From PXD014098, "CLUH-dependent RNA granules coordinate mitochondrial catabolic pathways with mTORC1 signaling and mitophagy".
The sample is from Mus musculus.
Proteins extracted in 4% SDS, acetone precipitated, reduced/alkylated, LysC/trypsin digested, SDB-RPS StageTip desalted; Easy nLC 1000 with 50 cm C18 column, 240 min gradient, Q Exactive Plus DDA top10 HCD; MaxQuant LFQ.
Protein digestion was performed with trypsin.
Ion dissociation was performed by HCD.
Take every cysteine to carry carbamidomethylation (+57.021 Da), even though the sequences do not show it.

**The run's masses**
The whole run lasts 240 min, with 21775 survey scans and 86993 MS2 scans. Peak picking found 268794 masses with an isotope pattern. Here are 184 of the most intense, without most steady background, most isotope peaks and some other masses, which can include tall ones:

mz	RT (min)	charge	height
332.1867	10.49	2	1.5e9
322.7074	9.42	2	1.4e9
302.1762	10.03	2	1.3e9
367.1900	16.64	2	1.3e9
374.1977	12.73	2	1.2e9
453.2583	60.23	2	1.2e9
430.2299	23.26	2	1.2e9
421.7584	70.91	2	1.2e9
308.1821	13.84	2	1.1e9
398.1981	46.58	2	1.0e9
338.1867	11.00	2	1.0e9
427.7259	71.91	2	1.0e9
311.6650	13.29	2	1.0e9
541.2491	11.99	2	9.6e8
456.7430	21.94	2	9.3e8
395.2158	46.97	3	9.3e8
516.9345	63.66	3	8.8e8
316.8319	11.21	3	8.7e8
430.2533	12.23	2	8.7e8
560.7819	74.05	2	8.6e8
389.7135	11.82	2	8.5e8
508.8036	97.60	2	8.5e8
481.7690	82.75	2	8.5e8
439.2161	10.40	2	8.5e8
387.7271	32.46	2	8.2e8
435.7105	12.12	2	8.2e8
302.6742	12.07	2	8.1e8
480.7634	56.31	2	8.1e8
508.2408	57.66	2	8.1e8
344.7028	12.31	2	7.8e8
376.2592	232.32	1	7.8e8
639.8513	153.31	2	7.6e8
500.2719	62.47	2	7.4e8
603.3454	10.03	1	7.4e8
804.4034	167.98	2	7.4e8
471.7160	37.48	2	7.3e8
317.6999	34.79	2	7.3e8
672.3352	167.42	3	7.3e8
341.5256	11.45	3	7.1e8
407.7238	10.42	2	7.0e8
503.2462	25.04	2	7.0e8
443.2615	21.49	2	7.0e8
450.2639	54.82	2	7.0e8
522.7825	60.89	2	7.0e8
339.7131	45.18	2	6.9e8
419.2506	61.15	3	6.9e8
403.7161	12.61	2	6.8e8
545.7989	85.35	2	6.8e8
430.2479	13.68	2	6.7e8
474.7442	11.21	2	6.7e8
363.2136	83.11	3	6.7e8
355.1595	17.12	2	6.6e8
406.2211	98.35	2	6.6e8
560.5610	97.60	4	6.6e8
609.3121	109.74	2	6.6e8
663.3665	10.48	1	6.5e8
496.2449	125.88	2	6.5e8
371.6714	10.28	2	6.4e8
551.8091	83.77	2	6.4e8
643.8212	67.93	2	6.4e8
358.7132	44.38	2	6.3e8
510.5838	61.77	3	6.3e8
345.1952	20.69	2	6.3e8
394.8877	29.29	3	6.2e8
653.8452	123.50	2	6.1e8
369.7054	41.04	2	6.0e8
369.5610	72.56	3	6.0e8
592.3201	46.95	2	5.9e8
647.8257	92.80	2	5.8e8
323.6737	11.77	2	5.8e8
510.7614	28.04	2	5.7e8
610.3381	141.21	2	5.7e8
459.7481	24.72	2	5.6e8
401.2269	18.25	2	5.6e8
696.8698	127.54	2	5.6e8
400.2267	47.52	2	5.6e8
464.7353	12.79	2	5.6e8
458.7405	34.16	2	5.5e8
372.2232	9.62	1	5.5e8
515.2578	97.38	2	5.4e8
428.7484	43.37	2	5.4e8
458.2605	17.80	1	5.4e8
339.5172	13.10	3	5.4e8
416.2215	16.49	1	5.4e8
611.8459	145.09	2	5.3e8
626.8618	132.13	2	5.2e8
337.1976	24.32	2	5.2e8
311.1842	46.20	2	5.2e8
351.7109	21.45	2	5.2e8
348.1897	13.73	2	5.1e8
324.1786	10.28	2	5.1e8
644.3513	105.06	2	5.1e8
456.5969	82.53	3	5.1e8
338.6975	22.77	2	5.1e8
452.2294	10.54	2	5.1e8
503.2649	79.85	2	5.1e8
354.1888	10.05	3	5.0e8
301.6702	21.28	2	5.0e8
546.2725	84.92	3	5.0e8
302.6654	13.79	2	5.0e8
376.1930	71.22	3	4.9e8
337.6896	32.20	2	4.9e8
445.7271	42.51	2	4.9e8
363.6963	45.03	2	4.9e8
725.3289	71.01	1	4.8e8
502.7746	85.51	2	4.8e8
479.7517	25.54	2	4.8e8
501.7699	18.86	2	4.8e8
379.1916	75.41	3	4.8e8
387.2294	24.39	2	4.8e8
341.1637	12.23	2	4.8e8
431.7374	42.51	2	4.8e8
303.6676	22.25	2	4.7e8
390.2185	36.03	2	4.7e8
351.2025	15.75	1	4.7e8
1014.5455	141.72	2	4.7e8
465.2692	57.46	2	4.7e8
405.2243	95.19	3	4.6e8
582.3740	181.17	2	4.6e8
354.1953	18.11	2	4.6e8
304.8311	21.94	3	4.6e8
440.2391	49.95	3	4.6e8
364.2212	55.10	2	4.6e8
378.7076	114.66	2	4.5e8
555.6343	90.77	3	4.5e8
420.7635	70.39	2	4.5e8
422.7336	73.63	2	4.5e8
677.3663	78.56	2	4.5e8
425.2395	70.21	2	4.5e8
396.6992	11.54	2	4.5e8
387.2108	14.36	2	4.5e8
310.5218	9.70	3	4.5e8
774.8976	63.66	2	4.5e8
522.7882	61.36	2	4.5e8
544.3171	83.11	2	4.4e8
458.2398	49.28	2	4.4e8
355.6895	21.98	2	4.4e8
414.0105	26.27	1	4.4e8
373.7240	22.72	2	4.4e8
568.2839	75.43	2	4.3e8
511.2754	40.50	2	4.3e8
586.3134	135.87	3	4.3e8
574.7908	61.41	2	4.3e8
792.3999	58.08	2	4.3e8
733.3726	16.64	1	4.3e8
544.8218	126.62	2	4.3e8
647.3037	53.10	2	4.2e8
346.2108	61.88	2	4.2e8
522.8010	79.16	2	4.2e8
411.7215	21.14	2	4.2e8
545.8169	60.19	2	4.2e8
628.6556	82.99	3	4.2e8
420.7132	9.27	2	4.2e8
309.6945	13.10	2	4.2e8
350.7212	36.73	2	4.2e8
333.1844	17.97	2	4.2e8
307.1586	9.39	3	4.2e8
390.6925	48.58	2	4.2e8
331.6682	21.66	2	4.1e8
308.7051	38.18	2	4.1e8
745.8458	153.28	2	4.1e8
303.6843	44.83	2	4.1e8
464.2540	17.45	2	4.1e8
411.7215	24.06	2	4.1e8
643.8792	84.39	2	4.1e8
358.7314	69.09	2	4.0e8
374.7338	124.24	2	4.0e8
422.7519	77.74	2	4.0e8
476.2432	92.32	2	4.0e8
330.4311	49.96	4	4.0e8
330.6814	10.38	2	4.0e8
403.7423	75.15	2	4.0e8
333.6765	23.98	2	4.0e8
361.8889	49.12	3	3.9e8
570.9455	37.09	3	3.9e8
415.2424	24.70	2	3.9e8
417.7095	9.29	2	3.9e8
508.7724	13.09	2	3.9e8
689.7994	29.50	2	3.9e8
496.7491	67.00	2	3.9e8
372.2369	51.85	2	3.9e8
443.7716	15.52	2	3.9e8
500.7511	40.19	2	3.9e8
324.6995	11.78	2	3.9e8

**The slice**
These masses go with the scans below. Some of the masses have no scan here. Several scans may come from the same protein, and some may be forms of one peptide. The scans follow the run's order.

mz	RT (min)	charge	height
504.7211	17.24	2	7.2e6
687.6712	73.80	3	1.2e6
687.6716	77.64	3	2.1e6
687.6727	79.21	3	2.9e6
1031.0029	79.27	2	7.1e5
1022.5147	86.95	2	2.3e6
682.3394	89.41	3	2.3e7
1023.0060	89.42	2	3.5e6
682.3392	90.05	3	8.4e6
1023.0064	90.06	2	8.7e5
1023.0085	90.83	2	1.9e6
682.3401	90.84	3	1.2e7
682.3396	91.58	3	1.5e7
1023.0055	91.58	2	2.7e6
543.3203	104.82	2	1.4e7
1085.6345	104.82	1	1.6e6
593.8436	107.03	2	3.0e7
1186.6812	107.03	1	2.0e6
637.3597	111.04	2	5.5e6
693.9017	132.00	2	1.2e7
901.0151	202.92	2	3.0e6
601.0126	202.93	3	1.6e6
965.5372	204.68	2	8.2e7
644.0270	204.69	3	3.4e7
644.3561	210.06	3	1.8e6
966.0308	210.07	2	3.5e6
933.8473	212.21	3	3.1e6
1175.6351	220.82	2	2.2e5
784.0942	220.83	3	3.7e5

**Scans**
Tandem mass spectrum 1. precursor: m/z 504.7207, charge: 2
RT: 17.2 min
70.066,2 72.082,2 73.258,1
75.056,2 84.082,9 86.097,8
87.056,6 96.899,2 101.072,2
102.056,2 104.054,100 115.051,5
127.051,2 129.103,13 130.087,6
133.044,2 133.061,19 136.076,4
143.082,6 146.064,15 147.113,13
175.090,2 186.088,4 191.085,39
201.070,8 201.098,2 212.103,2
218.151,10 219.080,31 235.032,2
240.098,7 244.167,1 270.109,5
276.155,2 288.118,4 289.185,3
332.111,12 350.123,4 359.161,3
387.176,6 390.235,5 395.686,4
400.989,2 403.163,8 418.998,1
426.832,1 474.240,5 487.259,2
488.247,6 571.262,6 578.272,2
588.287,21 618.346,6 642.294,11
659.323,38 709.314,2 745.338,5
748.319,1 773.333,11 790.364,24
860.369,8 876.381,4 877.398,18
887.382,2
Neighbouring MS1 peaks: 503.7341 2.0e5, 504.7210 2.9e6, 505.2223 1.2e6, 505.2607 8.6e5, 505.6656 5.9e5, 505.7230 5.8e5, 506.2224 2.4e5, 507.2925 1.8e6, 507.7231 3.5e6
Likeliest peptide: MSMANRGQN (confidence 99%)
Protein: Carbamoyl-phosphate synthase [ammonia], mitochondrial (Cps1, Q8C196)
Peaks accounted for: 87.056 = imm(N) | 101.072 = imm(Q) | 104.054 = imm(M) | 115.051 = y1-18 | 133.061 = y1 | 186.088 = int(AN) | 191.085 = a2 | 201.070 = b2-18 | 219.080 = b2 | 332.111 = b3-18 | 350.123 = b3 | 387.176 = y7-17^2 | 395.686 = y7^2 | 474.240 = y4 | 571.262 = y5-17 | 588.287 = y5 | 642.294 = y6-17 | 659.323 = y6 | 748.319 = b7 | 773.333 = y7-17 | 790.364 = y7 | 860.369 = y8-17 | 876.381 = b8 | 877.398 = y8

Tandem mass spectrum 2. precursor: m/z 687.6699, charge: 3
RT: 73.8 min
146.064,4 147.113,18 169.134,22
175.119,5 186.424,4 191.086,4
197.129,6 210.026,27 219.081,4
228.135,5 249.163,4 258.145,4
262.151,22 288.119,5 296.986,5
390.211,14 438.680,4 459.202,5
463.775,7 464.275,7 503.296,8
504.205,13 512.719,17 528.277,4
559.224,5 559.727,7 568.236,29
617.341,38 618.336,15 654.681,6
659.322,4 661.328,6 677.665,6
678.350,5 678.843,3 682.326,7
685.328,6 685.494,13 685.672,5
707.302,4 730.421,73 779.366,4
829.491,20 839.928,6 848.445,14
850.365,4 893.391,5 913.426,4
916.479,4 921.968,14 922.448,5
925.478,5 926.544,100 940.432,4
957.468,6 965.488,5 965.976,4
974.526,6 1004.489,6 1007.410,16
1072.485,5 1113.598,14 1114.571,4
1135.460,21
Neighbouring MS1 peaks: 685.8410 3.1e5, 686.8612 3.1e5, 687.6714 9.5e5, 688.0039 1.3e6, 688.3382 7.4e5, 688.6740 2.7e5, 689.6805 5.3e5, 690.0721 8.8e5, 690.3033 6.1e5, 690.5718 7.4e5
Likeliest peptide: MSM[Oxidation]ANRGQN[Deamidated]QPVLNITNR (confidence 55%) / MSM[Oxidation]ANRGQ[Deamidated]NQPVLNITNR (confidence 35%) / MSM[Oxidation]AN[Deamidated]RGQNQPVLNITNR (confidence 5%)
Protein: Carbamoyl-phosphate synthase [ammonia], mitochondrial (Cps1, Q8C196)
Peaks accounted for, assuming the first: 169.134 = int(PV-28) | 175.119 = y1 | 191.086 = a2 | 197.129 = int(PV) | 219.081 = b2 | 228.135 = int(LN) | 390.211 = y3 | 463.775 = y8^2 | 464.275 = y8^2+i | 503.296 = y4 | 504.205 = b9^2 | 559.224 = b10-18^2 | 559.727 = b10-17^2 | 568.236 = b10^2 | 617.341 = y5 | 707.302 = b6 | 730.421 = y6 | 829.491 = y7 | 839.928 = y15-17^2 | 848.445 = y15^2 | 921.968 = y16^2 | 926.544 = y8 | 965.488 = y17^2 | 1007.410 = b9 | 1135.460 = b10

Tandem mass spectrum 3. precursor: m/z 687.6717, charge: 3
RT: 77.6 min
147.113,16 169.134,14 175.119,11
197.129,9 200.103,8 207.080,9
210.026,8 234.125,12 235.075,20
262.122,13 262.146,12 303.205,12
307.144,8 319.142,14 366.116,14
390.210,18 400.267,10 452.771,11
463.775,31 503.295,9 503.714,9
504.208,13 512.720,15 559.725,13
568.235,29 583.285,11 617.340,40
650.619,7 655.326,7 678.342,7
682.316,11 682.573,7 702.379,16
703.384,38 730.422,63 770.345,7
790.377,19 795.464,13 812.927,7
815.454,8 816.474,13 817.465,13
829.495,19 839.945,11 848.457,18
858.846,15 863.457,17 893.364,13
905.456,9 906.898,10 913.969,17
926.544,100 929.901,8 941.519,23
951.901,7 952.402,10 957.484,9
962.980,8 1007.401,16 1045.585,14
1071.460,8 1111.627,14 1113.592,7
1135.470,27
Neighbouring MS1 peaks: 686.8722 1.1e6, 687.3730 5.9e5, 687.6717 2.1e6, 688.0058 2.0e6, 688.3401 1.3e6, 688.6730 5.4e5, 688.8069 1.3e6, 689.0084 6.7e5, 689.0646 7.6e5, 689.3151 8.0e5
Likeliest peptide: M[Oxidation]SMANRGQ[Deamidated]NQPVLNITNR (confidence 60%) / M[Oxidation]SMAN[Deamidated]RGQNQPVLNITNR (confidence 35%)
Protein: Carbamoyl-phosphate synthase [ammonia], mitochondrial (Cps1, Q8C196)
Peaks accounted for, assuming the first: 169.134 = int(PV-28) | 175.119 = y1 | 197.129 = int(PV) | 207.080 = a2 | 235.075 = b2 | 366.116 = b3 | 390.210 = y3 | 463.775 = y8^2 | 503.295 = y4 | 504.208 = b9^2 | 559.725 = b10-17^2 | 568.235 = b10^2 | 617.340 = y5 | 730.422 = y6 | 812.927 = y14^2 | 829.495 = y7 | 839.945 = y15-17^2 | 848.457 = y15^2 | 893.364 = b8 | 905.456 = y16-17^2 | 913.969 = y16^2 | 926.544 = y8 | 957.484 = y17^2 | 1007.401 = b9 | 1071.460 = b10-64 | 1135.470 = b10

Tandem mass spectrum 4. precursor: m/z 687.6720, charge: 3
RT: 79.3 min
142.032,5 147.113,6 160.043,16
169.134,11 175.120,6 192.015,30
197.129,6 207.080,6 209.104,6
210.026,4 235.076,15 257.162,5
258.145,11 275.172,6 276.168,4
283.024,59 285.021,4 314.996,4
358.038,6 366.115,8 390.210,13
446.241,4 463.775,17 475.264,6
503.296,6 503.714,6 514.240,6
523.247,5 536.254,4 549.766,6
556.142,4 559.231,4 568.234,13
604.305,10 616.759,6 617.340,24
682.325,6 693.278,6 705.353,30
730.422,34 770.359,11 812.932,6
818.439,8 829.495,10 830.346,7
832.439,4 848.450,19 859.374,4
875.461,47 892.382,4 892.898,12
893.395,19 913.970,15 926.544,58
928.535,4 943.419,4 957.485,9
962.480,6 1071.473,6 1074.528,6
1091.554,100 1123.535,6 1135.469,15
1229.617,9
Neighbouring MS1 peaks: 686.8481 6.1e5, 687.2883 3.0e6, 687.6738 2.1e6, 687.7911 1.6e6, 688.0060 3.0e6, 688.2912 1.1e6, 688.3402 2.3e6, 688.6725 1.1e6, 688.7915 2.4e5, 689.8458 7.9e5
Likeliest peptide: M[Oxidation]SMANRGQNQ[Deamidated]PVLNITNR (confidence 90%) / M[Oxidation]SMANRGQN[Deamidated]QPVLNITNR (confidence 5%)
Protein: Carbamoyl-phosphate synthase [ammonia], mitochondrial (Cps1, Q8C196)
Peaks accounted for, assuming the first: 175.120 = y1 | 207.080 = a2 | 235.076 = b2 | 366.115 = b3 | 390.210 = y3 | 463.775 = y8^2 | 503.296 = y4 | 503.714 = b9^2 | 559.231 = b10-18^2 | 568.234 = b10^2 | 616.759 = b11^2 | 617.340 = y5 | 730.422 = y6 | 812.932 = y14^2 | 829.495 = y7 | 848.450 = y15^2 | 892.382 = b8 | 913.970 = y16^2 | 926.544 = y8 | 957.485 = y17^2 | 1071.473 = b10-64 | 1135.469 = b10

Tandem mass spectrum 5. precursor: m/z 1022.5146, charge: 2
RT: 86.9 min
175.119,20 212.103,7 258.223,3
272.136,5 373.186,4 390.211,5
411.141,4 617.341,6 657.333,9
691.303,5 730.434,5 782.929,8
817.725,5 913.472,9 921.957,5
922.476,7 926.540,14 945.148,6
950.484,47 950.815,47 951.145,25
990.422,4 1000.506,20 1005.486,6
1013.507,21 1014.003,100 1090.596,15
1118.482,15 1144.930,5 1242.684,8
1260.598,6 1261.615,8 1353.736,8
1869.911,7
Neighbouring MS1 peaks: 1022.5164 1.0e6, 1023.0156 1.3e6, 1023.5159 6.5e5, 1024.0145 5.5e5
Relative to scan 4, the neutral mass is about 16.98 Da lighter. Shared peaks include that scan's y1, y3, y5, y6 and y8. Moved by the same mass: that scan's b10 to 1118.482.
Likeliest peptide: MSMANRGQNQPVLNITNR (confidence 90%)
Protein: Carbamoyl-phosphate synthase [ammonia], mitochondrial (Cps1, Q8C196)
Peaks accounted for: 175.119 = y1 | 272.136 = y2-17 | 373.186 = y3-17 | 390.211 = y3 | 617.341 = y5 | 691.303 = b6 | 730.434 = y6 | 913.472 = y16^2 | 926.540 = y8 | 990.422 = b9 | 1013.507 = parent-18^2 | 1014.003 = parent-17^2 | 1118.482 = b10 | 1353.736 = y12 | 1869.911 = b17

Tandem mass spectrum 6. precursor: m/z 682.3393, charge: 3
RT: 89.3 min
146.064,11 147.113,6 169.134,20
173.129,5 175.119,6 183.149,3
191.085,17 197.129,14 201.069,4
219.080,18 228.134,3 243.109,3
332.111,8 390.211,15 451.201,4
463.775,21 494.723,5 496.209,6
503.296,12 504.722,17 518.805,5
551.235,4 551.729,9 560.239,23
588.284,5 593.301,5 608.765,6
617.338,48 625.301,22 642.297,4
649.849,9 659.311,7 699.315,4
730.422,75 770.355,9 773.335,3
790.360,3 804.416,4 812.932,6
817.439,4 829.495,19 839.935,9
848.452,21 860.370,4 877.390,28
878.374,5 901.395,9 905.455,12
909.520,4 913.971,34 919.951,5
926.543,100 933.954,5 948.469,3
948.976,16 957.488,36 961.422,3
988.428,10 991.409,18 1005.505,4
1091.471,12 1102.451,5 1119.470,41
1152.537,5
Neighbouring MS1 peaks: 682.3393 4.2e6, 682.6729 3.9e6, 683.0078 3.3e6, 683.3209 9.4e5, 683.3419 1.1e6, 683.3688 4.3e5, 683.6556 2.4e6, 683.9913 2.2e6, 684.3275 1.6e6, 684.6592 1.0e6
Likeliest peptide: MSMANRGQ[Deamidated]NQPVLNITNR (confidence 40%) / MSMAN[Deamidated]RGQNQPVLNITNR (confidence 30%) / MSMANRGQN[Deamidated]QPVLNITNR (confidence 25%)
Protein: Carbamoyl-phosphate synthase [ammonia], mitochondrial (Cps1, Q8C196)
Peaks accounted for, assuming the first: 169.134 = int(PV-28) | 175.119 = y1 | 191.085 = a2 | 197.129 = int(PV) | 201.069 = b2-18 | 219.080 = b2 | 228.134 = int(LN) | 243.109 = int(NQ) | 332.111 = b3-18 | 390.211 = y3 | 463.775 = y8^2 | 496.209 = b9^2 | 503.296 = y4 | 518.805 = y9-18^2 | 551.235 = b10-18^2 | 551.729 = b10-17^2 | 560.239 = b10^2 | 608.765 = b11^2 | 617.338 = y5 | 730.422 = y6 | 804.416 = y14-17^2 | 812.932 = y14^2 | 829.495 = y7 | 839.935 = y15-17^2 | 848.452 = y15^2 | 905.455 = y16-17^2 | 909.520 = y8-17 | 913.971 = y16^2 | 926.543 = y8 | 948.976 = y17-17^2 | 957.488 = y17^2 | 991.409 = b9 | 1091.471 = a10 | 1102.451 = b10-17 | 1119.470 = b10

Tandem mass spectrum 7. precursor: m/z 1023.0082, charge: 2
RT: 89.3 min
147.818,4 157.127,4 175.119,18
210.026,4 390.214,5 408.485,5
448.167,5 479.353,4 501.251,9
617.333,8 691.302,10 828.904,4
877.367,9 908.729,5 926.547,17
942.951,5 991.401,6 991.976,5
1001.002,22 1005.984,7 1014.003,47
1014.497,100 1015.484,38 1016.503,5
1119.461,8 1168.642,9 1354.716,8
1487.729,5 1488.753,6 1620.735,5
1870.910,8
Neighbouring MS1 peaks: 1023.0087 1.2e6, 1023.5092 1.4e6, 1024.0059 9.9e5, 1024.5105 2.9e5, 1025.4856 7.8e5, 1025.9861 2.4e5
Relative to scan 5, the neutral mass is about 0.99 Da heavier. The peaks in common include scan 5's b6, y1, y3, y5 and y8. Shifted by that mass: scan 5's b9 to 991.401, b10 to 1119.461, b17 to 1870.910, y12 to 1354.716.
Likeliest peptide: MSMANRGQ[Deamidated]NQPVLNITNR (confidence 80%)
Protein: Carbamoyl-phosphate synthase [ammonia], mitochondrial (Cps1, Q8C196), if the peptide is right
Peaks accounted for: 175.119 = y1 | 390.214 = y3 | 617.333 = y5 | 691.302 = b6 | 877.367 = b8 | 926.547 = y8 | 991.401 = b9 | 1014.003 = parent-18^2 | 1014.497 = parent-17^2 | 1119.461 = b10 | 1168.642 = y10 | 1354.716 = y12 | 1870.910 = b17

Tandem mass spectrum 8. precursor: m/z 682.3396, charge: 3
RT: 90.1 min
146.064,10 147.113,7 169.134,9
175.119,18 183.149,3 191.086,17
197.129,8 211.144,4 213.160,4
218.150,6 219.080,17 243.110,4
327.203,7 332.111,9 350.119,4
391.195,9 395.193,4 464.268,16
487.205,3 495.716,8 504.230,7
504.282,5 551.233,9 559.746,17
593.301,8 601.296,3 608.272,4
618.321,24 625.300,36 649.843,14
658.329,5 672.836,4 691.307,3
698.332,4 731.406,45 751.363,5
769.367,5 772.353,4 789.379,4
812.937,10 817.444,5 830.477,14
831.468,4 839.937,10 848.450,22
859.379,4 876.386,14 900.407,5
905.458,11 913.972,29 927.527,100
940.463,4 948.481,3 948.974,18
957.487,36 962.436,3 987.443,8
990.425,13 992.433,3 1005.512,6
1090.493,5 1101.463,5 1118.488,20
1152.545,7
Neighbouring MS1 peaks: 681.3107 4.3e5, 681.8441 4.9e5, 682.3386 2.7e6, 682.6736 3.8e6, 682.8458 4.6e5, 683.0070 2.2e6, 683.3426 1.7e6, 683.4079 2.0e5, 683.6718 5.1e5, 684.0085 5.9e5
Relative to scan 5, the neutral mass is about 0.98 Da heavier. Recurring here: that scan's b6, b9, b10 and y1. Moved by the same mass, divided by the ion's charge: scan 5's y3 to 391.195, y5 to 618.321, y6 to 731.406, y8 to 927.527, y16^2 to 913.972.
Likeliest peptide: MSMANRGQNQPVLNITN[Deamidated]R (confidence 98%)
Protein: Carbamoyl-phosphate synthase [ammonia], mitochondrial (Cps1, Q8C196)
Peaks accounted for: 169.134 = int(PV-28) | 175.119 = y1 | 191.086 = a2 | 197.129 = int(PV) | 213.160 = int(VL) | 219.080 = b2 | 243.110 = int(QN) | 327.203 = int(VLN) | 332.111 = b3-18 | 350.119 = b3 | 391.195 = y3 | 464.268 = y8^2 | 487.205 = b9-17^2 | 495.716 = b9^2 | 504.282 = y4 | 551.233 = b10-17^2 | 559.746 = b10^2 | 601.296 = y5-17 | 608.272 = b11^2 | 618.321 = y5 | 691.307 = b6 | 731.406 = y6 | 812.937 = y14^2 | 830.477 = y7 | 839.937 = y15-17^2 | 848.450 = y15^2 | 876.386 = b8 | 905.458 = y16-17^2 | 913.972 = y16^2 | 927.527 = y8 | 948.481 = y17-18^2 | 948.974 = y17-17^2 | 957.487 = y17^2 | 962.436 = a9 | 990.425 = b9 | 1090.493 = a10 | 1101.463 = b10-17 | 1118.488 = b10

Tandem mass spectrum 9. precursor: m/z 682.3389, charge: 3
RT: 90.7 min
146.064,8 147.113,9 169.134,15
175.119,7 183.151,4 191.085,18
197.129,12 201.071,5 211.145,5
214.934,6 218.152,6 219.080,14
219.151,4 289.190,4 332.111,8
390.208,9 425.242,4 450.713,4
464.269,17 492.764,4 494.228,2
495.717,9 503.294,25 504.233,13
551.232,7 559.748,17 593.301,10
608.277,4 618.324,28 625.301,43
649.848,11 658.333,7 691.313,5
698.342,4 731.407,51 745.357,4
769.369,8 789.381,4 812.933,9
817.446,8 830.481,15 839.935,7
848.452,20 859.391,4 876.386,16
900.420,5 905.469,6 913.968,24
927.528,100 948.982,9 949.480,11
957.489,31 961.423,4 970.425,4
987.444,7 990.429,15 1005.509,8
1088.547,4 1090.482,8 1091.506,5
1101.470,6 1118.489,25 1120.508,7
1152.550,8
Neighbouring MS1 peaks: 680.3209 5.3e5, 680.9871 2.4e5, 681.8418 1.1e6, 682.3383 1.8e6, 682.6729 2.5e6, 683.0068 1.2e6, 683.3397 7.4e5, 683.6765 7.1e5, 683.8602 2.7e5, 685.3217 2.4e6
Same precursor as scan 8. A modification may sit on another residue here, which would move the fragments between the two sites. Shared peaks include that scan's y6, y7, y8, y8^2, y14^2, y15^2, y16^2 and y17^2.
Likeliest peptide: MSMANRGQNQPVLN[Deamidated]ITNR (confidence 99%)
Protein: Carbamoyl-phosphate synthase [ammonia], mitochondrial (Cps1, Q8C196)
Peaks accounted for: 169.134 = int(PV-28) | 175.119 = y1 | 191.085 = a2 | 197.129 = int(PV) | 201.071 = b2-18 | 219.080 = b2 | 332.111 = b3-18 | 390.208 = y3 | 425.242 = int(PVLN[Deamidated]) | 464.269 = y8^2 | 495.717 = b9^2 | 503.294 = y4 | 551.232 = b10-17^2 | 559.748 = b10^2 | 608.277 = b11^2 | 618.324 = y5 | 691.313 = b6 | 731.407 = y6 | 812.933 = y14^2 | 830.481 = y7 | 839.935 = y15-17^2 | 848.452 = y15^2 | 876.386 = b8 | 905.469 = y16-17^2 | 913.968 = y16^2 | 927.528 = y8 | 948.982 = y17-17^2 | 949.480 = y17-17^2+i | 957.489 = y17^2 | 990.429 = b9 | 1101.470 = b10-17 | 1118.489 = b10

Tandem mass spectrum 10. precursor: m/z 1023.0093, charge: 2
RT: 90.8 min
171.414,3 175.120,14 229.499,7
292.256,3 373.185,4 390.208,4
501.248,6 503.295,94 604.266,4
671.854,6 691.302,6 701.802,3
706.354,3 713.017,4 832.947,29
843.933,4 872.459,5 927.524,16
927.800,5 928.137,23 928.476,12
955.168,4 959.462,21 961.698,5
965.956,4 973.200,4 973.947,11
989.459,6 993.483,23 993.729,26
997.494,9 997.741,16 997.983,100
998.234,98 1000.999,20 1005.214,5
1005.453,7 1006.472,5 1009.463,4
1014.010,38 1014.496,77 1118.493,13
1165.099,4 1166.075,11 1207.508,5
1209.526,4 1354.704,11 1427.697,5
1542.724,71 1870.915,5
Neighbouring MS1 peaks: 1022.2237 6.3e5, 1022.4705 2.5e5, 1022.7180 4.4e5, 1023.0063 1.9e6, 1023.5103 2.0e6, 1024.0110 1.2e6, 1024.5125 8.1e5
The same neutral mass as scan 8, in a different charge state. A modification may sit on another residue here, which would move the fragments between the two sites. Recurring here: that scan's b6, b10, y1 and y8.
Likeliest peptide: MSMANRGQNQPVLN[Deamidated]ITNR (confidence 80%)
Protein: Carbamoyl-phosphate synthase [ammonia], mitochondrial (Cps1, Q8C196), if the peptide is right
Peaks accounted for: 175.120 = y1 | 373.185 = y3-17 | 390.208 = y3 | 503.295 = y4 | 691.302 = b6 | 927.524 = y8 | 1014.010 = parent-18^2 | 1014.496 = parent-17^2 | 1118.493 = b10 | 1354.704 = y12 | 1427.697 = b13 | 1542.724 = b14 | 1870.915 = b17

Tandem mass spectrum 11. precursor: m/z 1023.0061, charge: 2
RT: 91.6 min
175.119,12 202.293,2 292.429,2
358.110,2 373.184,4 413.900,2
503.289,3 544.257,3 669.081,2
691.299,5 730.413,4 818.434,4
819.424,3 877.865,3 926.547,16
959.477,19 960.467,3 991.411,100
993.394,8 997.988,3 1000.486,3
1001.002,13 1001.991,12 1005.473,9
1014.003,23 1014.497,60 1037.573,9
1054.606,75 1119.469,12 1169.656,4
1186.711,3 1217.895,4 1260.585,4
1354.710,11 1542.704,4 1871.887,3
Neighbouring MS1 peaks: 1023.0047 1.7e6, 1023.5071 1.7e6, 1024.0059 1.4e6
The same neutral mass as scan 9, at another charge. A modification may sit on another residue here, which would move the fragments between the two sites. The peaks in common include scan 9's b6, y1 and y4.
Likeliest peptide: MSMANRGQN[Deamidated]QPVLNITNR (confidence 90%)
Protein: Carbamoyl-phosphate synthase [ammonia], mitochondrial (Cps1, Q8C196)
Peaks accounted for: 175.119 = y1 | 373.184 = y3-17 | 503.289 = y4 | 691.299 = b6 | 730.413 = y6 | 926.547 = y8 | 991.411 = b9 | 1014.003 = parent-18^2 | 1014.497 = parent-17^2 | 1037.573 = y9-17 | 1054.606 = y9 | 1119.469 = b10 | 1354.710 = y12 | 1542.704 = b14

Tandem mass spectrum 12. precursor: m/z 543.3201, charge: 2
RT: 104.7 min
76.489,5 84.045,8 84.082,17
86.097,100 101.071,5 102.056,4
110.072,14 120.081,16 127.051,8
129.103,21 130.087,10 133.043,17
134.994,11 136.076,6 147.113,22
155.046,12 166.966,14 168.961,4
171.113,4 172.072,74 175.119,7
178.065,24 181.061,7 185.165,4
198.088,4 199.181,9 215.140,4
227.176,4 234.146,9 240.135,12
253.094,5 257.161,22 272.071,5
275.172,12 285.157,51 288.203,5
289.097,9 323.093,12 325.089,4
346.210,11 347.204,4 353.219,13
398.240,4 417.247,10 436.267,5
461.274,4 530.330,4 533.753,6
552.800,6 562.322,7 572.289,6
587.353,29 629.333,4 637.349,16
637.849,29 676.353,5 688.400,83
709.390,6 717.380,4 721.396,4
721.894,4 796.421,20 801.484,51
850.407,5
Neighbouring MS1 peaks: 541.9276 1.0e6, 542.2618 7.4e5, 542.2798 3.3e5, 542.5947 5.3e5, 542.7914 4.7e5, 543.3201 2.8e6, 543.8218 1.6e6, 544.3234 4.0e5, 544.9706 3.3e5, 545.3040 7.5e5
Likeliest peptide: GNIITGLAAGAK (confidence 99%)
Protein: Carbamoyl-phosphate synthase [ammonia], mitochondrial (Cps1, Q8C196)
Peaks accounted for: 84.082 = imm(K-17) | 86.097 = imm(L/I) | 129.103 = y1-18 | 130.087 = y1-17 | 147.113 = y1 | 155.046 = b2-17 | 171.113 = int(GL) | 172.072 = b2 | 199.181 = int(II-28) | 215.140 = int(IT) | 227.176 = int(II) | 257.161 = a3 | 275.172 = y3 | 285.157 = b3 | 346.210 = y4 | 398.240 = b4 | 417.247 = y5 | 530.330 = y6 | 587.353 = y7 | 688.400 = y8 | 801.484 = y9

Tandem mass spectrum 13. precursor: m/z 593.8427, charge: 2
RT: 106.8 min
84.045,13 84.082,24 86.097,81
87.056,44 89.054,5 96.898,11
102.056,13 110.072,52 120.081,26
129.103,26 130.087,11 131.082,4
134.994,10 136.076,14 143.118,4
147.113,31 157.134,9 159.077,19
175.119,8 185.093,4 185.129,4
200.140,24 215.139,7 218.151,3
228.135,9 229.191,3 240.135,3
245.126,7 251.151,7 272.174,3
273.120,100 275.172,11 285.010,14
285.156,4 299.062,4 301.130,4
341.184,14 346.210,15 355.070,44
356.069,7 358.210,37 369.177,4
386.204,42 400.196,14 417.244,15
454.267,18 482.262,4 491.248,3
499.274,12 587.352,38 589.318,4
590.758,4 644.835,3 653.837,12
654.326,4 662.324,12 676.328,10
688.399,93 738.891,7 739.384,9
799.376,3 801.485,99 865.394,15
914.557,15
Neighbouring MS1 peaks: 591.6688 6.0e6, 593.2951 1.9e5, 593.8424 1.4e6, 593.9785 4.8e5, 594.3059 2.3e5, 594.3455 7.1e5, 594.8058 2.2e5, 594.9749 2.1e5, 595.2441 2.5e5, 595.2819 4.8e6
Relative to scan 12, this peptide measures about 101.05 Da heavier. Recurring here: that scan's y1, y3, y4, y5, y7, y8 and y9. Shifted by that mass: that scan's b2 to 273.120 (b3 here), b3 to 386.204 (b4 here).
Likeliest peptide: TGNIITGLAAGAK (confidence 99%)
Protein: Carbamoyl-phosphate synthase [ammonia], mitochondrial (Cps1, Q8C196)
Peaks accounted for: 84.082 = imm(K-17) | 86.097 = imm(L/I) | 87.056 = imm(N) | 129.103 = y1-18 | 130.087 = y1-17 | 131.082 = a2 | 147.113 = y1 | 157.134 = int(LA-28) | 159.077 = b2 | 185.129 = int(LA) | 200.140 = y2-18 | 215.139 = int(IT) | 218.151 = y2 | 228.135 = int(NI) | 245.126 = a3 | 273.120 = b3 | 275.172 = y3 | 285.156 = int(GNI) | 346.210 = y4 | 358.210 = a4 | 369.177 = b4-17 | 386.204 = b4 | 417.244 = y5 | 482.262 = b5-17 | 587.352 = y7 | 688.399 = y8 | 801.485 = y9

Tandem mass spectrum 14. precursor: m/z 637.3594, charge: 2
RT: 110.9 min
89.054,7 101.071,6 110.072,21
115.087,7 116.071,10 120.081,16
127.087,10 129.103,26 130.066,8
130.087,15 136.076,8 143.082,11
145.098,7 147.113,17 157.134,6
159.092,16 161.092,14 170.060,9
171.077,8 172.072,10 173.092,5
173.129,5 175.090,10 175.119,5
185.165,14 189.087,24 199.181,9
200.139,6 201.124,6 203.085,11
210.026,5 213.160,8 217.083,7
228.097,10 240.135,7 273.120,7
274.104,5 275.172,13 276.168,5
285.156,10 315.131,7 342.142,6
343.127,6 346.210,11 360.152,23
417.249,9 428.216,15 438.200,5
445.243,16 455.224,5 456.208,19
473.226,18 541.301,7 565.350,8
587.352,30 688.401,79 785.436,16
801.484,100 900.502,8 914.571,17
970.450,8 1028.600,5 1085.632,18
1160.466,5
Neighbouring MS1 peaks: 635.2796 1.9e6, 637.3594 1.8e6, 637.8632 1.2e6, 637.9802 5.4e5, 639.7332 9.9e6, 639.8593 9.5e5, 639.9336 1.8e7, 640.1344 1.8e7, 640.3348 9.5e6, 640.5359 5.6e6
Against scan 13, the neutral mass is about 87.03 Da heavier. Shared peaks include that scan's y1, y3, y4, y5, y7, y8 and y9. Shifted by that mass: scan 13's b3 to 360.152 (b4 here).
Likeliest peptide: STGNIITGLAAGAK (confidence 99%)
Protein: Carbamoyl-phosphate synthase [ammonia], mitochondrial (Cps1, Q8C196)
Peaks accounted for: 115.087 = int(AA-28) | 129.103 = y1-18 | 130.087 = y1-17 | 143.082 = int(AA) | 147.113 = y1 | 161.092 = a2 | 171.077 = b2-18 | 172.072 = int(GN) | 189.087 = b2 | 200.139 = y2-18 | 201.124 = y2-17 | 228.097 = b3-18 | 273.120 = int(TGN) | 275.172 = y3 | 285.156 = int(GNI) | 342.142 = b4-18 | 343.127 = b4-17 | 346.210 = y4 | 360.152 = b4 | 417.249 = y5 | 455.224 = b5-18 | 456.208 = b5-17 | 587.352 = y7 | 688.401 = y8 | 801.484 = y9 | 914.571 = y10 | 1085.632 = y12

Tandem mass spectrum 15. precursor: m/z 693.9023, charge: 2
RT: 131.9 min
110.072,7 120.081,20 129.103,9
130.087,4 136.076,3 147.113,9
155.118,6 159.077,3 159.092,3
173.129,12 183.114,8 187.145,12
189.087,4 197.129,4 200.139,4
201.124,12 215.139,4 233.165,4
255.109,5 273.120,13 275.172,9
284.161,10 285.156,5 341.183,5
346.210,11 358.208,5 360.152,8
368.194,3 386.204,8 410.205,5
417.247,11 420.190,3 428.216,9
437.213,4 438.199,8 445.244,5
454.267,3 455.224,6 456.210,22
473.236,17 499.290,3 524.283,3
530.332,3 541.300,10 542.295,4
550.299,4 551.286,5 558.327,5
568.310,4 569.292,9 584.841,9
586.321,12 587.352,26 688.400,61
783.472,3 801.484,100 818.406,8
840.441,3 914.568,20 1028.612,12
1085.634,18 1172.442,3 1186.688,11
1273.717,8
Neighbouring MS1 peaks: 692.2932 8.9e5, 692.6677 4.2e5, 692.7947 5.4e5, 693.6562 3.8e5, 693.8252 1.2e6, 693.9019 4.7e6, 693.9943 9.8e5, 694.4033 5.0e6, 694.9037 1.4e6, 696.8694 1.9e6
Against scan 14, this peptide measures about 113.09 Da heavier. The peaks in common include scan 14's y3, y4, y5, y7, y8, y9, y10 and y12. Shifted by that mass: that scan's b4 to 473.236 (b5 here).
Likeliest peptide: ISTGNIITGLAAGAK (confidence 99%)
Protein: Carbamoyl-phosphate synthase [ammonia], mitochondrial (Cps1, Q8C196)
Peaks accounted for: 129.103 = y1-18 | 130.087 = y1-17 | 147.113 = y1 | 159.077 = int(TG) | 173.129 = a2 | 183.114 = b2-18 | 187.145 = int(IT-28) | 189.087 = int(ST) | 197.129 = int(IT-18) | 200.139 = y2-18 | 201.124 = b2 | 215.139 = int(IT) | 255.109 = int(TGN-18) | 273.120 = int(TGN) | 275.172 = y3 | 284.161 = b3-18 | 285.156 = int(GNI) | 341.183 = b4-18 | 346.210 = y4 | 360.152 = int(STGN) | 386.204 = int(TGNI) | 417.247 = y5 | 445.244 = a5 | 455.224 = b5-18 | 456.210 = b5-17 | 473.236 = b5 | 530.332 = y6 | 558.327 = a6 | 568.310 = b6-18 | 569.292 = b6-17 | 584.841 = y13-18^2 | 586.321 = b6 | 587.352 = y7 | 688.400 = y8 | 783.472 = y9-18 | 801.484 = y9 | 840.441 = b9-17 | 914.568 = y10 | 1028.612 = y11 | 1085.634 = y12 | 1186.688 = y13 | 1273.717 = y14

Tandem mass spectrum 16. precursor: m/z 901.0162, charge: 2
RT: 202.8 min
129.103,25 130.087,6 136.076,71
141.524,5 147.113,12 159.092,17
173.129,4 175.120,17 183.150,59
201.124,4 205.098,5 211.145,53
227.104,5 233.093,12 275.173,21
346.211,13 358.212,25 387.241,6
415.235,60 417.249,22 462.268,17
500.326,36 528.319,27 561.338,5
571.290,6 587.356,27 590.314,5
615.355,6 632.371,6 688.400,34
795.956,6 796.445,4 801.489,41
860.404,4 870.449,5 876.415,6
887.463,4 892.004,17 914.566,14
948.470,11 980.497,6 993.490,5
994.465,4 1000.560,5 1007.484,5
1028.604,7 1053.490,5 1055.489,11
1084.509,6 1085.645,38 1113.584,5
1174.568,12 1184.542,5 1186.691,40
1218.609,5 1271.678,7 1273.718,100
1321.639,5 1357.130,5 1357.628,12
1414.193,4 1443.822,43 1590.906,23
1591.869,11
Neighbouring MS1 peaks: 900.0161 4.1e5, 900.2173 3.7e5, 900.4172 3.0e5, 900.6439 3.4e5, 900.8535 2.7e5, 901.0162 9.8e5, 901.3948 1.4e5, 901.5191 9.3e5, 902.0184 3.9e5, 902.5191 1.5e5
Against scan 15, the neutral mass is about 414.23 Da heavier. Recurring here: scan 15's y7, y8, y9, y10, y11, y12, y13 and y14. Moved by the same mass: that scan's b2 to 615.355 (b6 here), b5 to 887.463 (b9 here), b6 to 1000.560 (b10 here).
Likeliest peptide: PLFGISTGNIITGLAAGAK (confidence 99%)
Protein: Carbamoyl-phosphate synthase [ammonia], mitochondrial (Cps1, Q8C196)
Peaks accounted for: 129.103 = y1-18 | 130.087 = y1-17 | 147.113 = y1 | 183.150 = a2 | 201.124 = y2-17 | 205.098 = int(FG) | 211.145 = b2 | 275.173 = y3 | 346.211 = y4 | 358.212 = b3 | 387.241 = a4 | 415.235 = b4 | 417.249 = y5 | 500.326 = a5 | 528.319 = b5 | 587.356 = y7 | 615.355 = b6 | 688.400 = y8 | 795.956 = y17^2 | 801.489 = y9 | 870.449 = b9-17 | 887.463 = b9 | 892.004 = parent-18^2 | 914.566 = y10 | 1000.560 = b10 | 1028.604 = y11 | 1085.645 = y12 | 1186.691 = y13 | 1271.678 = b13 | 1273.718 = y14 | 1443.822 = y16 | 1590.906 = y17

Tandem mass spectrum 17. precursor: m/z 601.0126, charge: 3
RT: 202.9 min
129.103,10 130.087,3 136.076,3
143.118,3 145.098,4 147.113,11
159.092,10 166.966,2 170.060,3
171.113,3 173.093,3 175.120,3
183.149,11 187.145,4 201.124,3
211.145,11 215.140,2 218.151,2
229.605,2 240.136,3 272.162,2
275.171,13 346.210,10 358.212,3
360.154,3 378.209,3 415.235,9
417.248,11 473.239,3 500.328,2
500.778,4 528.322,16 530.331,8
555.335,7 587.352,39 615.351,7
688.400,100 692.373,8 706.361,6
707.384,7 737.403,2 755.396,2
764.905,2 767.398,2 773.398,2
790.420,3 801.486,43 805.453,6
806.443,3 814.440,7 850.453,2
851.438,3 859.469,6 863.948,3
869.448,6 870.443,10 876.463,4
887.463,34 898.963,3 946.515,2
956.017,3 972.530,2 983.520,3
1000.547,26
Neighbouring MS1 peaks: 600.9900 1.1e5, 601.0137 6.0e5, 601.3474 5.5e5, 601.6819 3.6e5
Same neutral mass as scan 16, in a different charge state and at about the same time. Shared peaks include that scan's b10, y1, y3, y4, y5, y7, y8 and y9.
Likeliest peptide: PLFGISTGNIITGLAAGAK (confidence 99%)
Protein: Carbamoyl-phosphate synthase [ammonia], mitochondrial (Cps1, Q8C196)
Peaks accounted for: 129.103 = y1-18 | 130.087 = y1-17 | 143.118 = int(GI-28) | 147.113 = y1 | 171.113 = int(GI) | 183.149 = a2 | 187.145 = int(IT-28) | 201.124 = y2-17 | 211.145 = b2 | 215.140 = int(IT) | 218.151 = y2 | 272.162 = int(ITG) | 275.171 = y3 | 346.210 = y4 | 358.212 = b3 | 360.154 = int(STGN) | 415.235 = b4 | 417.248 = y5 | 528.322 = b5 | 530.331 = y6 | 587.352 = y7 | 615.351 = b6 | 688.400 = y8 | 801.486 = y9 | 859.469 = a9 | 869.448 = b9-18 | 870.443 = b9-17 | 887.463 = b9 | 983.520 = b10-17 | 1000.547 = b10

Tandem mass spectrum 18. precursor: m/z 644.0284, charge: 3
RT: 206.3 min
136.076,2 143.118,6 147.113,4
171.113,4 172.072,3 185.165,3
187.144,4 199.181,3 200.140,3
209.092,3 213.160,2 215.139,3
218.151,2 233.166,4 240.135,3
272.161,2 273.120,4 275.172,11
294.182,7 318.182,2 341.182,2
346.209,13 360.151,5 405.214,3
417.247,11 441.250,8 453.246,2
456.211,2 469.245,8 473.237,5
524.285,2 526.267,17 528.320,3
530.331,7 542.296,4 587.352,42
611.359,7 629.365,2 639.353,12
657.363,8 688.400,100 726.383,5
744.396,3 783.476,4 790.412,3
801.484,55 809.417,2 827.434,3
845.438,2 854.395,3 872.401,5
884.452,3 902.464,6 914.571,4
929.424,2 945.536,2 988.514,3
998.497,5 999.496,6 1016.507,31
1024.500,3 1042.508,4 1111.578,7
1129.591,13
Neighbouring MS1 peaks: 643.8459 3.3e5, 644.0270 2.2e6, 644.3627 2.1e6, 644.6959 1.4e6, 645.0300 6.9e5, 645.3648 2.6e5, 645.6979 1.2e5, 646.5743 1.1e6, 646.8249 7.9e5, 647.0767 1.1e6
Relative to scan 16, the neutral mass is about 129.05 Da heavier. Recurring here: that scan's y1, y3, y4, y5, y7, y8, y9 and y10. Moved by the same mass: scan 16's b5 to 657.363 (b6 here), b6 to 744.396 (b7 here), b9 to 1016.507 (b10 here), b10 to 1129.591 (b11 here).
Likeliest peptide: EPLFGISTGNIITGLAAGAK (confidence 99%)
Protein: Carbamoyl-phosphate synthase [ammonia], mitochondrial (Cps1, Q8C196)
Peaks accounted for: 143.118 = int(GI-28) | 147.113 = y1 | 171.113 = int(GI) | 172.072 = int(GN) | 187.144 = int(IT-28) | 200.140 = y2-18 | 209.092 = b2-18 | 215.139 = int(IT) | 218.151 = y2 | 272.161 = int(ITG) | 273.120 = int(TGN) | 275.172 = y3 | 294.182 = y7^2 | 318.182 = int(LFG) | 346.209 = y4 | 360.151 = int(STGN) | 405.214 = int(FGIS) | 417.247 = y5 | 469.245 = b4-18 | 526.267 = b5-18 | 528.320 = int(PLFGI) | 530.331 = y6 | 587.352 = y7 | 629.365 = a6 | 639.353 = b6-18 | 657.363 = b6 | 688.400 = y8 | 726.383 = b7-18 | 744.396 = b7 | 783.476 = y9-18 | 801.484 = y9 | 827.434 = b8-18 | 845.438 = b8 | 884.452 = b9-18 | 902.464 = b9 | 914.571 = y10 | 988.514 = a10 | 998.497 = b10-18 | 999.496 = b10-18+i | 1016.507 = b10 | 1111.578 = b11-18 | 1129.591 = b11

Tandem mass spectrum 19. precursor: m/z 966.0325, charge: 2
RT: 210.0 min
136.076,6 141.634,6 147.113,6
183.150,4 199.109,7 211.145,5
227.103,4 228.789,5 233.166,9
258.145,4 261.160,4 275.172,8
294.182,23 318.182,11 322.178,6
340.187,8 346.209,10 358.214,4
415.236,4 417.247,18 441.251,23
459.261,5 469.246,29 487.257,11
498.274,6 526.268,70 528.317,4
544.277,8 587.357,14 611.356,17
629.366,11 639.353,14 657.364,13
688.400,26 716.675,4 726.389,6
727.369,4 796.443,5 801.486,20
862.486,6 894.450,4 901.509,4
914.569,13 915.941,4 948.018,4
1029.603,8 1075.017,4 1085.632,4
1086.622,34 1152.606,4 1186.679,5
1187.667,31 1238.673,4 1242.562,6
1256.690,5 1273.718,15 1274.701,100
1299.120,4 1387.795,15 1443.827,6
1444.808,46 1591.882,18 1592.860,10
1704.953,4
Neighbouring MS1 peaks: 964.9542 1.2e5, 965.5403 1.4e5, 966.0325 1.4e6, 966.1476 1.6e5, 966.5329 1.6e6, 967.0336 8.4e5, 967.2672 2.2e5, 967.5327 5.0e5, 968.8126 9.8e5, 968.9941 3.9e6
Against scan 18, the neutral mass is about 0.99 Da heavier. Recurring here: scan 18's y1, y3, y4, y5, y7, y8, y9 and y10.
Likeliest peptide: EPLFGISTGN[Deamidated]IITGLAAGAK (confidence 99%)
Protein: Carbamoyl-phosphate synthase [ammonia], mitochondrial (Cps1, Q8C196)
Peaks accounted for: 147.113 = y1 | 183.150 = int(PL-28) | 199.109 = a2 | 211.145 = int(PL) | 227.103 = b2 | 233.166 = int(LF-28) | 258.145 = y3-17 | 261.160 = int(LF) | 275.172 = y3 | 318.182 = int(LFG) | 322.178 = b3-18 | 340.187 = b3 | 346.209 = y4 | 358.214 = int(PLF) | 415.236 = int(PLFG) | 417.247 = y5 | 459.261 = a4 | 469.246 = b4-18 | 487.257 = b4 | 526.268 = b5-18 | 528.317 = int(PLFGI) | 544.277 = b5 | 587.357 = y7 | 629.366 = a6 | 639.353 = b6-18 | 657.364 = b6 | 688.400 = y8 | 726.389 = b7-18 | 796.443 = y17^2 | 801.486 = y9 | 901.509 = y19^2 | 914.569 = y10 | 1029.603 = y11 | 1086.622 = y12 | 1187.667 = y13 | 1256.690 = y14-18 | 1274.701 = y14 | 1387.795 = y15 | 1444.808 = y16 | 1591.882 = y17 | 1704.953 = y18

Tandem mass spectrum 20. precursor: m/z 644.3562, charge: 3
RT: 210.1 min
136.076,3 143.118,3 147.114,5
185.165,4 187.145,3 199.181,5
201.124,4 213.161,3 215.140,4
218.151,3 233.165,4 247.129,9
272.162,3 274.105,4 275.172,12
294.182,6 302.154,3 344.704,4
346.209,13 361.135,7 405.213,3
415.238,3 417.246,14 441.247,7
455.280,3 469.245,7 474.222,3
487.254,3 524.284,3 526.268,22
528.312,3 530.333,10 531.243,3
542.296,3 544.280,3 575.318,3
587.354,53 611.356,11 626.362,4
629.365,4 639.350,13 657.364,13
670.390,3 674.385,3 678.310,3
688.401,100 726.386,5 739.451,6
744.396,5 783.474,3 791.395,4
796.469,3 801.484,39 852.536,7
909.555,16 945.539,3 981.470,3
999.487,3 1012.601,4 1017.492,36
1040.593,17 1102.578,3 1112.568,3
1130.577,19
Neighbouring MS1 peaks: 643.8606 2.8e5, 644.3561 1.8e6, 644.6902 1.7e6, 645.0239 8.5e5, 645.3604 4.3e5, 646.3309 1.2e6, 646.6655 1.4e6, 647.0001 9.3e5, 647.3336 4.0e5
Same neutral mass as scan 19, in a different charge state and at about the same time. Recurring here: that scan's b6, y1, y3, y4, y5, y7, y8 and y9.
Likeliest peptide: EPLFGISTGN[Deamidated]IITGLAAGAK (confidence 90%)
Protein: Carbamoyl-phosphate synthase [ammonia], mitochondrial (Cps1, Q8C196)
Peaks accounted for: 147.114 = y1 | 187.145 = int(IT-28) | 201.124 = y2-17 | 215.140 = int(IT) | 218.151 = y2 | 272.162 = int(ITG) | 274.105 = int(TGN[Deamidated]) | 275.172 = y3 | 294.182 = y7^2 | 344.704 = y8^2 | 346.209 = y4 | 361.135 = int(STGN[Deamidated]) | 405.213 = int(FGIS) | 415.238 = int(PLFG) | 417.246 = y5 | 469.245 = b4-18 | 487.254 = b4 | 526.268 = b5-18 | 530.333 = y6 | 544.280 = b5 | 587.354 = y7 | 629.365 = a6 | 639.350 = b6-18 | 657.364 = b6 | 670.390 = y8-18 | 688.401 = y8 | 726.386 = b7-18 | 744.396 = b7 | 783.474 = y9-18 | 801.484 = y9 | 999.487 = b10-18 | 1017.492 = b10 | 1102.578 = a11 | 1112.568 = b11-18 | 1130.577 = b11

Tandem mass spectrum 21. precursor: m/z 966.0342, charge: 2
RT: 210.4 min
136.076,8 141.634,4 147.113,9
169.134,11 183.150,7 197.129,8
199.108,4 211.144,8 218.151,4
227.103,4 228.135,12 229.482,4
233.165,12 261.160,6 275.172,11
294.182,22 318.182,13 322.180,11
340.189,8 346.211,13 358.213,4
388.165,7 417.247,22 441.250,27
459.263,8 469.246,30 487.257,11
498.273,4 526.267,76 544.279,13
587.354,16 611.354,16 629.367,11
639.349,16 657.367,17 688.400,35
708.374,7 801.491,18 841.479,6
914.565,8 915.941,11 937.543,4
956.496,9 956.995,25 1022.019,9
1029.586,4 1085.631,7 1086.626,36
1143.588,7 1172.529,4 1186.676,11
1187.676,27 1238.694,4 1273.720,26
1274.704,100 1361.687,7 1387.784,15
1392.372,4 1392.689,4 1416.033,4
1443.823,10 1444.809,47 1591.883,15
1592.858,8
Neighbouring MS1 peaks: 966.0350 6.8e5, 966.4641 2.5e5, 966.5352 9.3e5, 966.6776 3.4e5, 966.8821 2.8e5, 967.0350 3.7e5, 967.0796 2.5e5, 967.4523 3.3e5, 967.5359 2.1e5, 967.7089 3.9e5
Same precursor as scan 19 and at about the same time. Shared peaks include that scan's y10, y11, y12, y13, y14, y15, y16 and y17.
Likeliest peptide: EPLFGISTGN[Deamidated]IITGLAAGAK (confidence 90%)
Protein: Carbamoyl-phosphate synthase [ammonia], mitochondrial (Cps1, Q8C196)
Peaks accounted for: 147.113 = y1 | 183.150 = int(PL-28) | 199.108 = a2 | 211.144 = int(PL) | 218.151 = y2 | 227.103 = b2 | 233.165 = int(LF-28) | 261.160 = int(LF) | 275.172 = y3 | 318.182 = int(LFG) | 322.180 = b3-18 | 340.189 = b3 | 346.211 = y4 | 358.213 = int(PLF) | 417.247 = y5 | 459.263 = a4 | 469.246 = b4-18 | 487.257 = b4 | 526.267 = b5-18 | 544.279 = b5 | 587.354 = y7 | 629.367 = a6 | 639.349 = b6-18 | 657.367 = b6 | 688.400 = y8 | 801.491 = y9 | 914.565 = y10 | 1029.586 = y11 | 1086.626 = y12 | 1187.676 = y13 | 1274.704 = y14 | 1387.784 = y15 | 1444.809 = y16 | 1591.883 = y17

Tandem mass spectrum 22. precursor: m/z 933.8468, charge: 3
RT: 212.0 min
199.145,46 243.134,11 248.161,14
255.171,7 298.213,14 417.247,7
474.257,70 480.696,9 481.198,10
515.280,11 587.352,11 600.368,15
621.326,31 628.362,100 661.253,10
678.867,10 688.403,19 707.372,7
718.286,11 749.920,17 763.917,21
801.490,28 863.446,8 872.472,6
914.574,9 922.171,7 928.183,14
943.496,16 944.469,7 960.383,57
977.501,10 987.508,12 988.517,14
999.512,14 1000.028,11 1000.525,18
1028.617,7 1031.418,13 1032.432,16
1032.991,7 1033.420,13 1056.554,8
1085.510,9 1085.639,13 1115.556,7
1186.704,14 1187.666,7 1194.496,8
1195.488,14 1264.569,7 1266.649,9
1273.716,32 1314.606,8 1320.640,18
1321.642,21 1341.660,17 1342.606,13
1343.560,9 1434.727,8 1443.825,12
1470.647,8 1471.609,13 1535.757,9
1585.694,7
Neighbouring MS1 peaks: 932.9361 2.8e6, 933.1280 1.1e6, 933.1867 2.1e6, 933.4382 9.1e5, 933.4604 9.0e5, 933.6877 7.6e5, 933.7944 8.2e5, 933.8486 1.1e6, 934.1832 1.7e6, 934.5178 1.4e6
Likeliest peptide: [Formyl]-ILESDRKEPLFGISTGNIITGLAAGAK (confidence 35%)
Protein: Carbamoyl-phosphate synthase [ammonia], mitochondrial (Cps1, Q8C196), if the peptide is right
Peaks accounted for: 255.171 = b2 | 417.247 = y5 | 587.352 = y7 | 628.362 = y14-18^2 | 678.867 = b11^2 | 688.403 = y8 | 707.372 = b12^2 | 763.917 = b13^2 | 801.490 = y9 | 914.574 = y10 | 928.183 = parent-17^3 | 943.496 = b17^2 | 999.512 = b8 | 1000.028 = b18^2 | 1000.525 = b18^2+i | 1028.617 = y11 | 1056.554 = b19^2 | 1085.639 = y12 | 1273.716 = y14 | 1443.825 = y16

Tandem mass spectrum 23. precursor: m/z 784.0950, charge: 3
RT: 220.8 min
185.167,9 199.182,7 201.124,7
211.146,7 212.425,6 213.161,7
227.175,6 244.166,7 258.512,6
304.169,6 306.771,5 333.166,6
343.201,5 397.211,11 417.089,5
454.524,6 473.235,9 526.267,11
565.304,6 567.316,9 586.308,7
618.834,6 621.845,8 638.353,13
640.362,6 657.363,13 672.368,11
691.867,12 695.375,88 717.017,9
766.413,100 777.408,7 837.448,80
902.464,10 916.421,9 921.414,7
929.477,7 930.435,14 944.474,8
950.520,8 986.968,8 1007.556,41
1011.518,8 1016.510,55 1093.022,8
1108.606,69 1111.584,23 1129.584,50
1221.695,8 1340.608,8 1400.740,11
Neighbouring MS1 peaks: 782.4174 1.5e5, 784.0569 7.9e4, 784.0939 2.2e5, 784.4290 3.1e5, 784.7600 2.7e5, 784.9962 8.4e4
Against scan 18, the neutral mass is about 420.20 Da heavier. Shared peaks include scan 18's b6, b9, b10 and b11. Shifted by that mass: scan 18's y1 to 567.316 (y4 here), y2 to 638.353 (y5 here), y3 to 695.375 (y6 here), y4 to 766.413 (y7 here), y5 to 837.448 (y8 here).
Likeliest peptide: EPLFGISTGNIITGLAAGAK[Acetyl]SYK (confidence 90%)
Protein: Carbamoyl-phosphate synthase [ammonia], mitochondrial (Cps1, Q8C196)
Peaks accounted for: 199.182 = int(II-28) | 201.124 = int(IS) | 211.146 = int(PL) | 227.175 = int(II) | 343.201 = int(TGLA) | 397.211 = y3 | 526.267 = b5-18 | 567.316 = y4 | 638.353 = y5 | 657.363 = b6 | 695.375 = y6 | 766.413 = y7 | 837.448 = y8 | 902.464 = b9 | 1007.556 = y10 | 1016.510 = b10 | 1108.606 = y11 | 1111.584 = b11-18 | 1129.584 = b11 | 1221.695 = y12 | 1400.740 = b14

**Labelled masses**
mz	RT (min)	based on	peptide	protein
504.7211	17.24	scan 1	MSMANRGQN	Cps1
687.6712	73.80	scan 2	MSM[Oxidation]ANRGQN[Deamidated]QPVLNITNR (site uncertain)	Cps1
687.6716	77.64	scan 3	M[Oxidation]SMANRGQ[Deamidated]NQPVLNITNR (site uncertain)	Cps1
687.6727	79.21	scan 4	M[Oxidation]SMANRGQNQ[Deamidated]PVLNITNR (site uncertain)	Cps1
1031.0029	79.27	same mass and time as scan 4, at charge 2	M[Oxidation]SMANRGQNQ[Deamidated]PVLNITNR (site uncertain)	Cps1
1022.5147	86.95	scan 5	MSMANRGQNQPVLNITNR	Cps1
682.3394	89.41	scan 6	MSMANRGQ[Deamidated]NQPVLNITNR (site uncertain)	Cps1
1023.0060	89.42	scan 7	MSMANRGQ[Deamidated]NQPVLNITNR (uncertain)	Cps1, if the peptide is right
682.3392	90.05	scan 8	MSMANRGQNQPVLNITN[Deamidated]R	Cps1
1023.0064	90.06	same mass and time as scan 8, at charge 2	MSMANRGQNQPVLNITN[Deamidated]R	Cps1
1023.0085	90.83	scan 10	MSMANRGQNQPVLN[Deamidated]ITNR (uncertain)	Cps1, if the peptide is right
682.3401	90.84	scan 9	MSMANRGQNQPVLN[Deamidated]ITNR	Cps1
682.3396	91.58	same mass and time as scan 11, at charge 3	MSMANRGQN[Deamidated]QPVLNITNR	Cps1
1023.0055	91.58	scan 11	MSMANRGQN[Deamidated]QPVLNITNR	Cps1
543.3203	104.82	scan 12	GNIITGLAAGAK	Cps1
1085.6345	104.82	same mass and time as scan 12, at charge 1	GNIITGLAAGAK	Cps1
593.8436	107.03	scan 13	TGNIITGLAAGAK	Cps1
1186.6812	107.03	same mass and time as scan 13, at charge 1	TGNIITGLAAGAK	Cps1
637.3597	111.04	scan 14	STGNIITGLAAGAK	Cps1
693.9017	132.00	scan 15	ISTGNIITGLAAGAK	Cps1
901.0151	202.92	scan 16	PLFGISTGNIITGLAAGAK	Cps1
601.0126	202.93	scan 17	PLFGISTGNIITGLAAGAK	Cps1
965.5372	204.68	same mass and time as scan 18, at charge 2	EPLFGISTGNIITGLAAGAK	Cps1
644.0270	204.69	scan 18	EPLFGISTGNIITGLAAGAK	Cps1
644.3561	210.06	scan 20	EPLFGISTGN[Deamidated]IITGLAAGAK	Cps1
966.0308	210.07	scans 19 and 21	EPLFGISTGN[Deamidated]IITGLAAGAK	Cps1
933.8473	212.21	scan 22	[Formyl]-ILESDRKEPLFGISTGNIITGLAAGAK (only a guess)	Cps1, if the peptide is right
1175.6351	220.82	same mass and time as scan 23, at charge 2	EPLFGISTGNIITGLAAGAK[Acetyl]SYK	Cps1
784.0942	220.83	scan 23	EPLFGISTGNIITGLAAGAK[Acetyl]SYK	Cps1

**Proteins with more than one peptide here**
- Scans 1, 2, 3, 4, 5, 6, 8, 9, 11, 12, 13, 14, 15, 16, 17, 18, 19, 20, 21 and 23: 9 peptides of Carbamoyl-phosphate synthase [ammonia], mitochondrial (Cps1, Q8C196). These scans cover residues 288-328 of its 1500 residues. Scans 7, 10 and 22 may belong here too.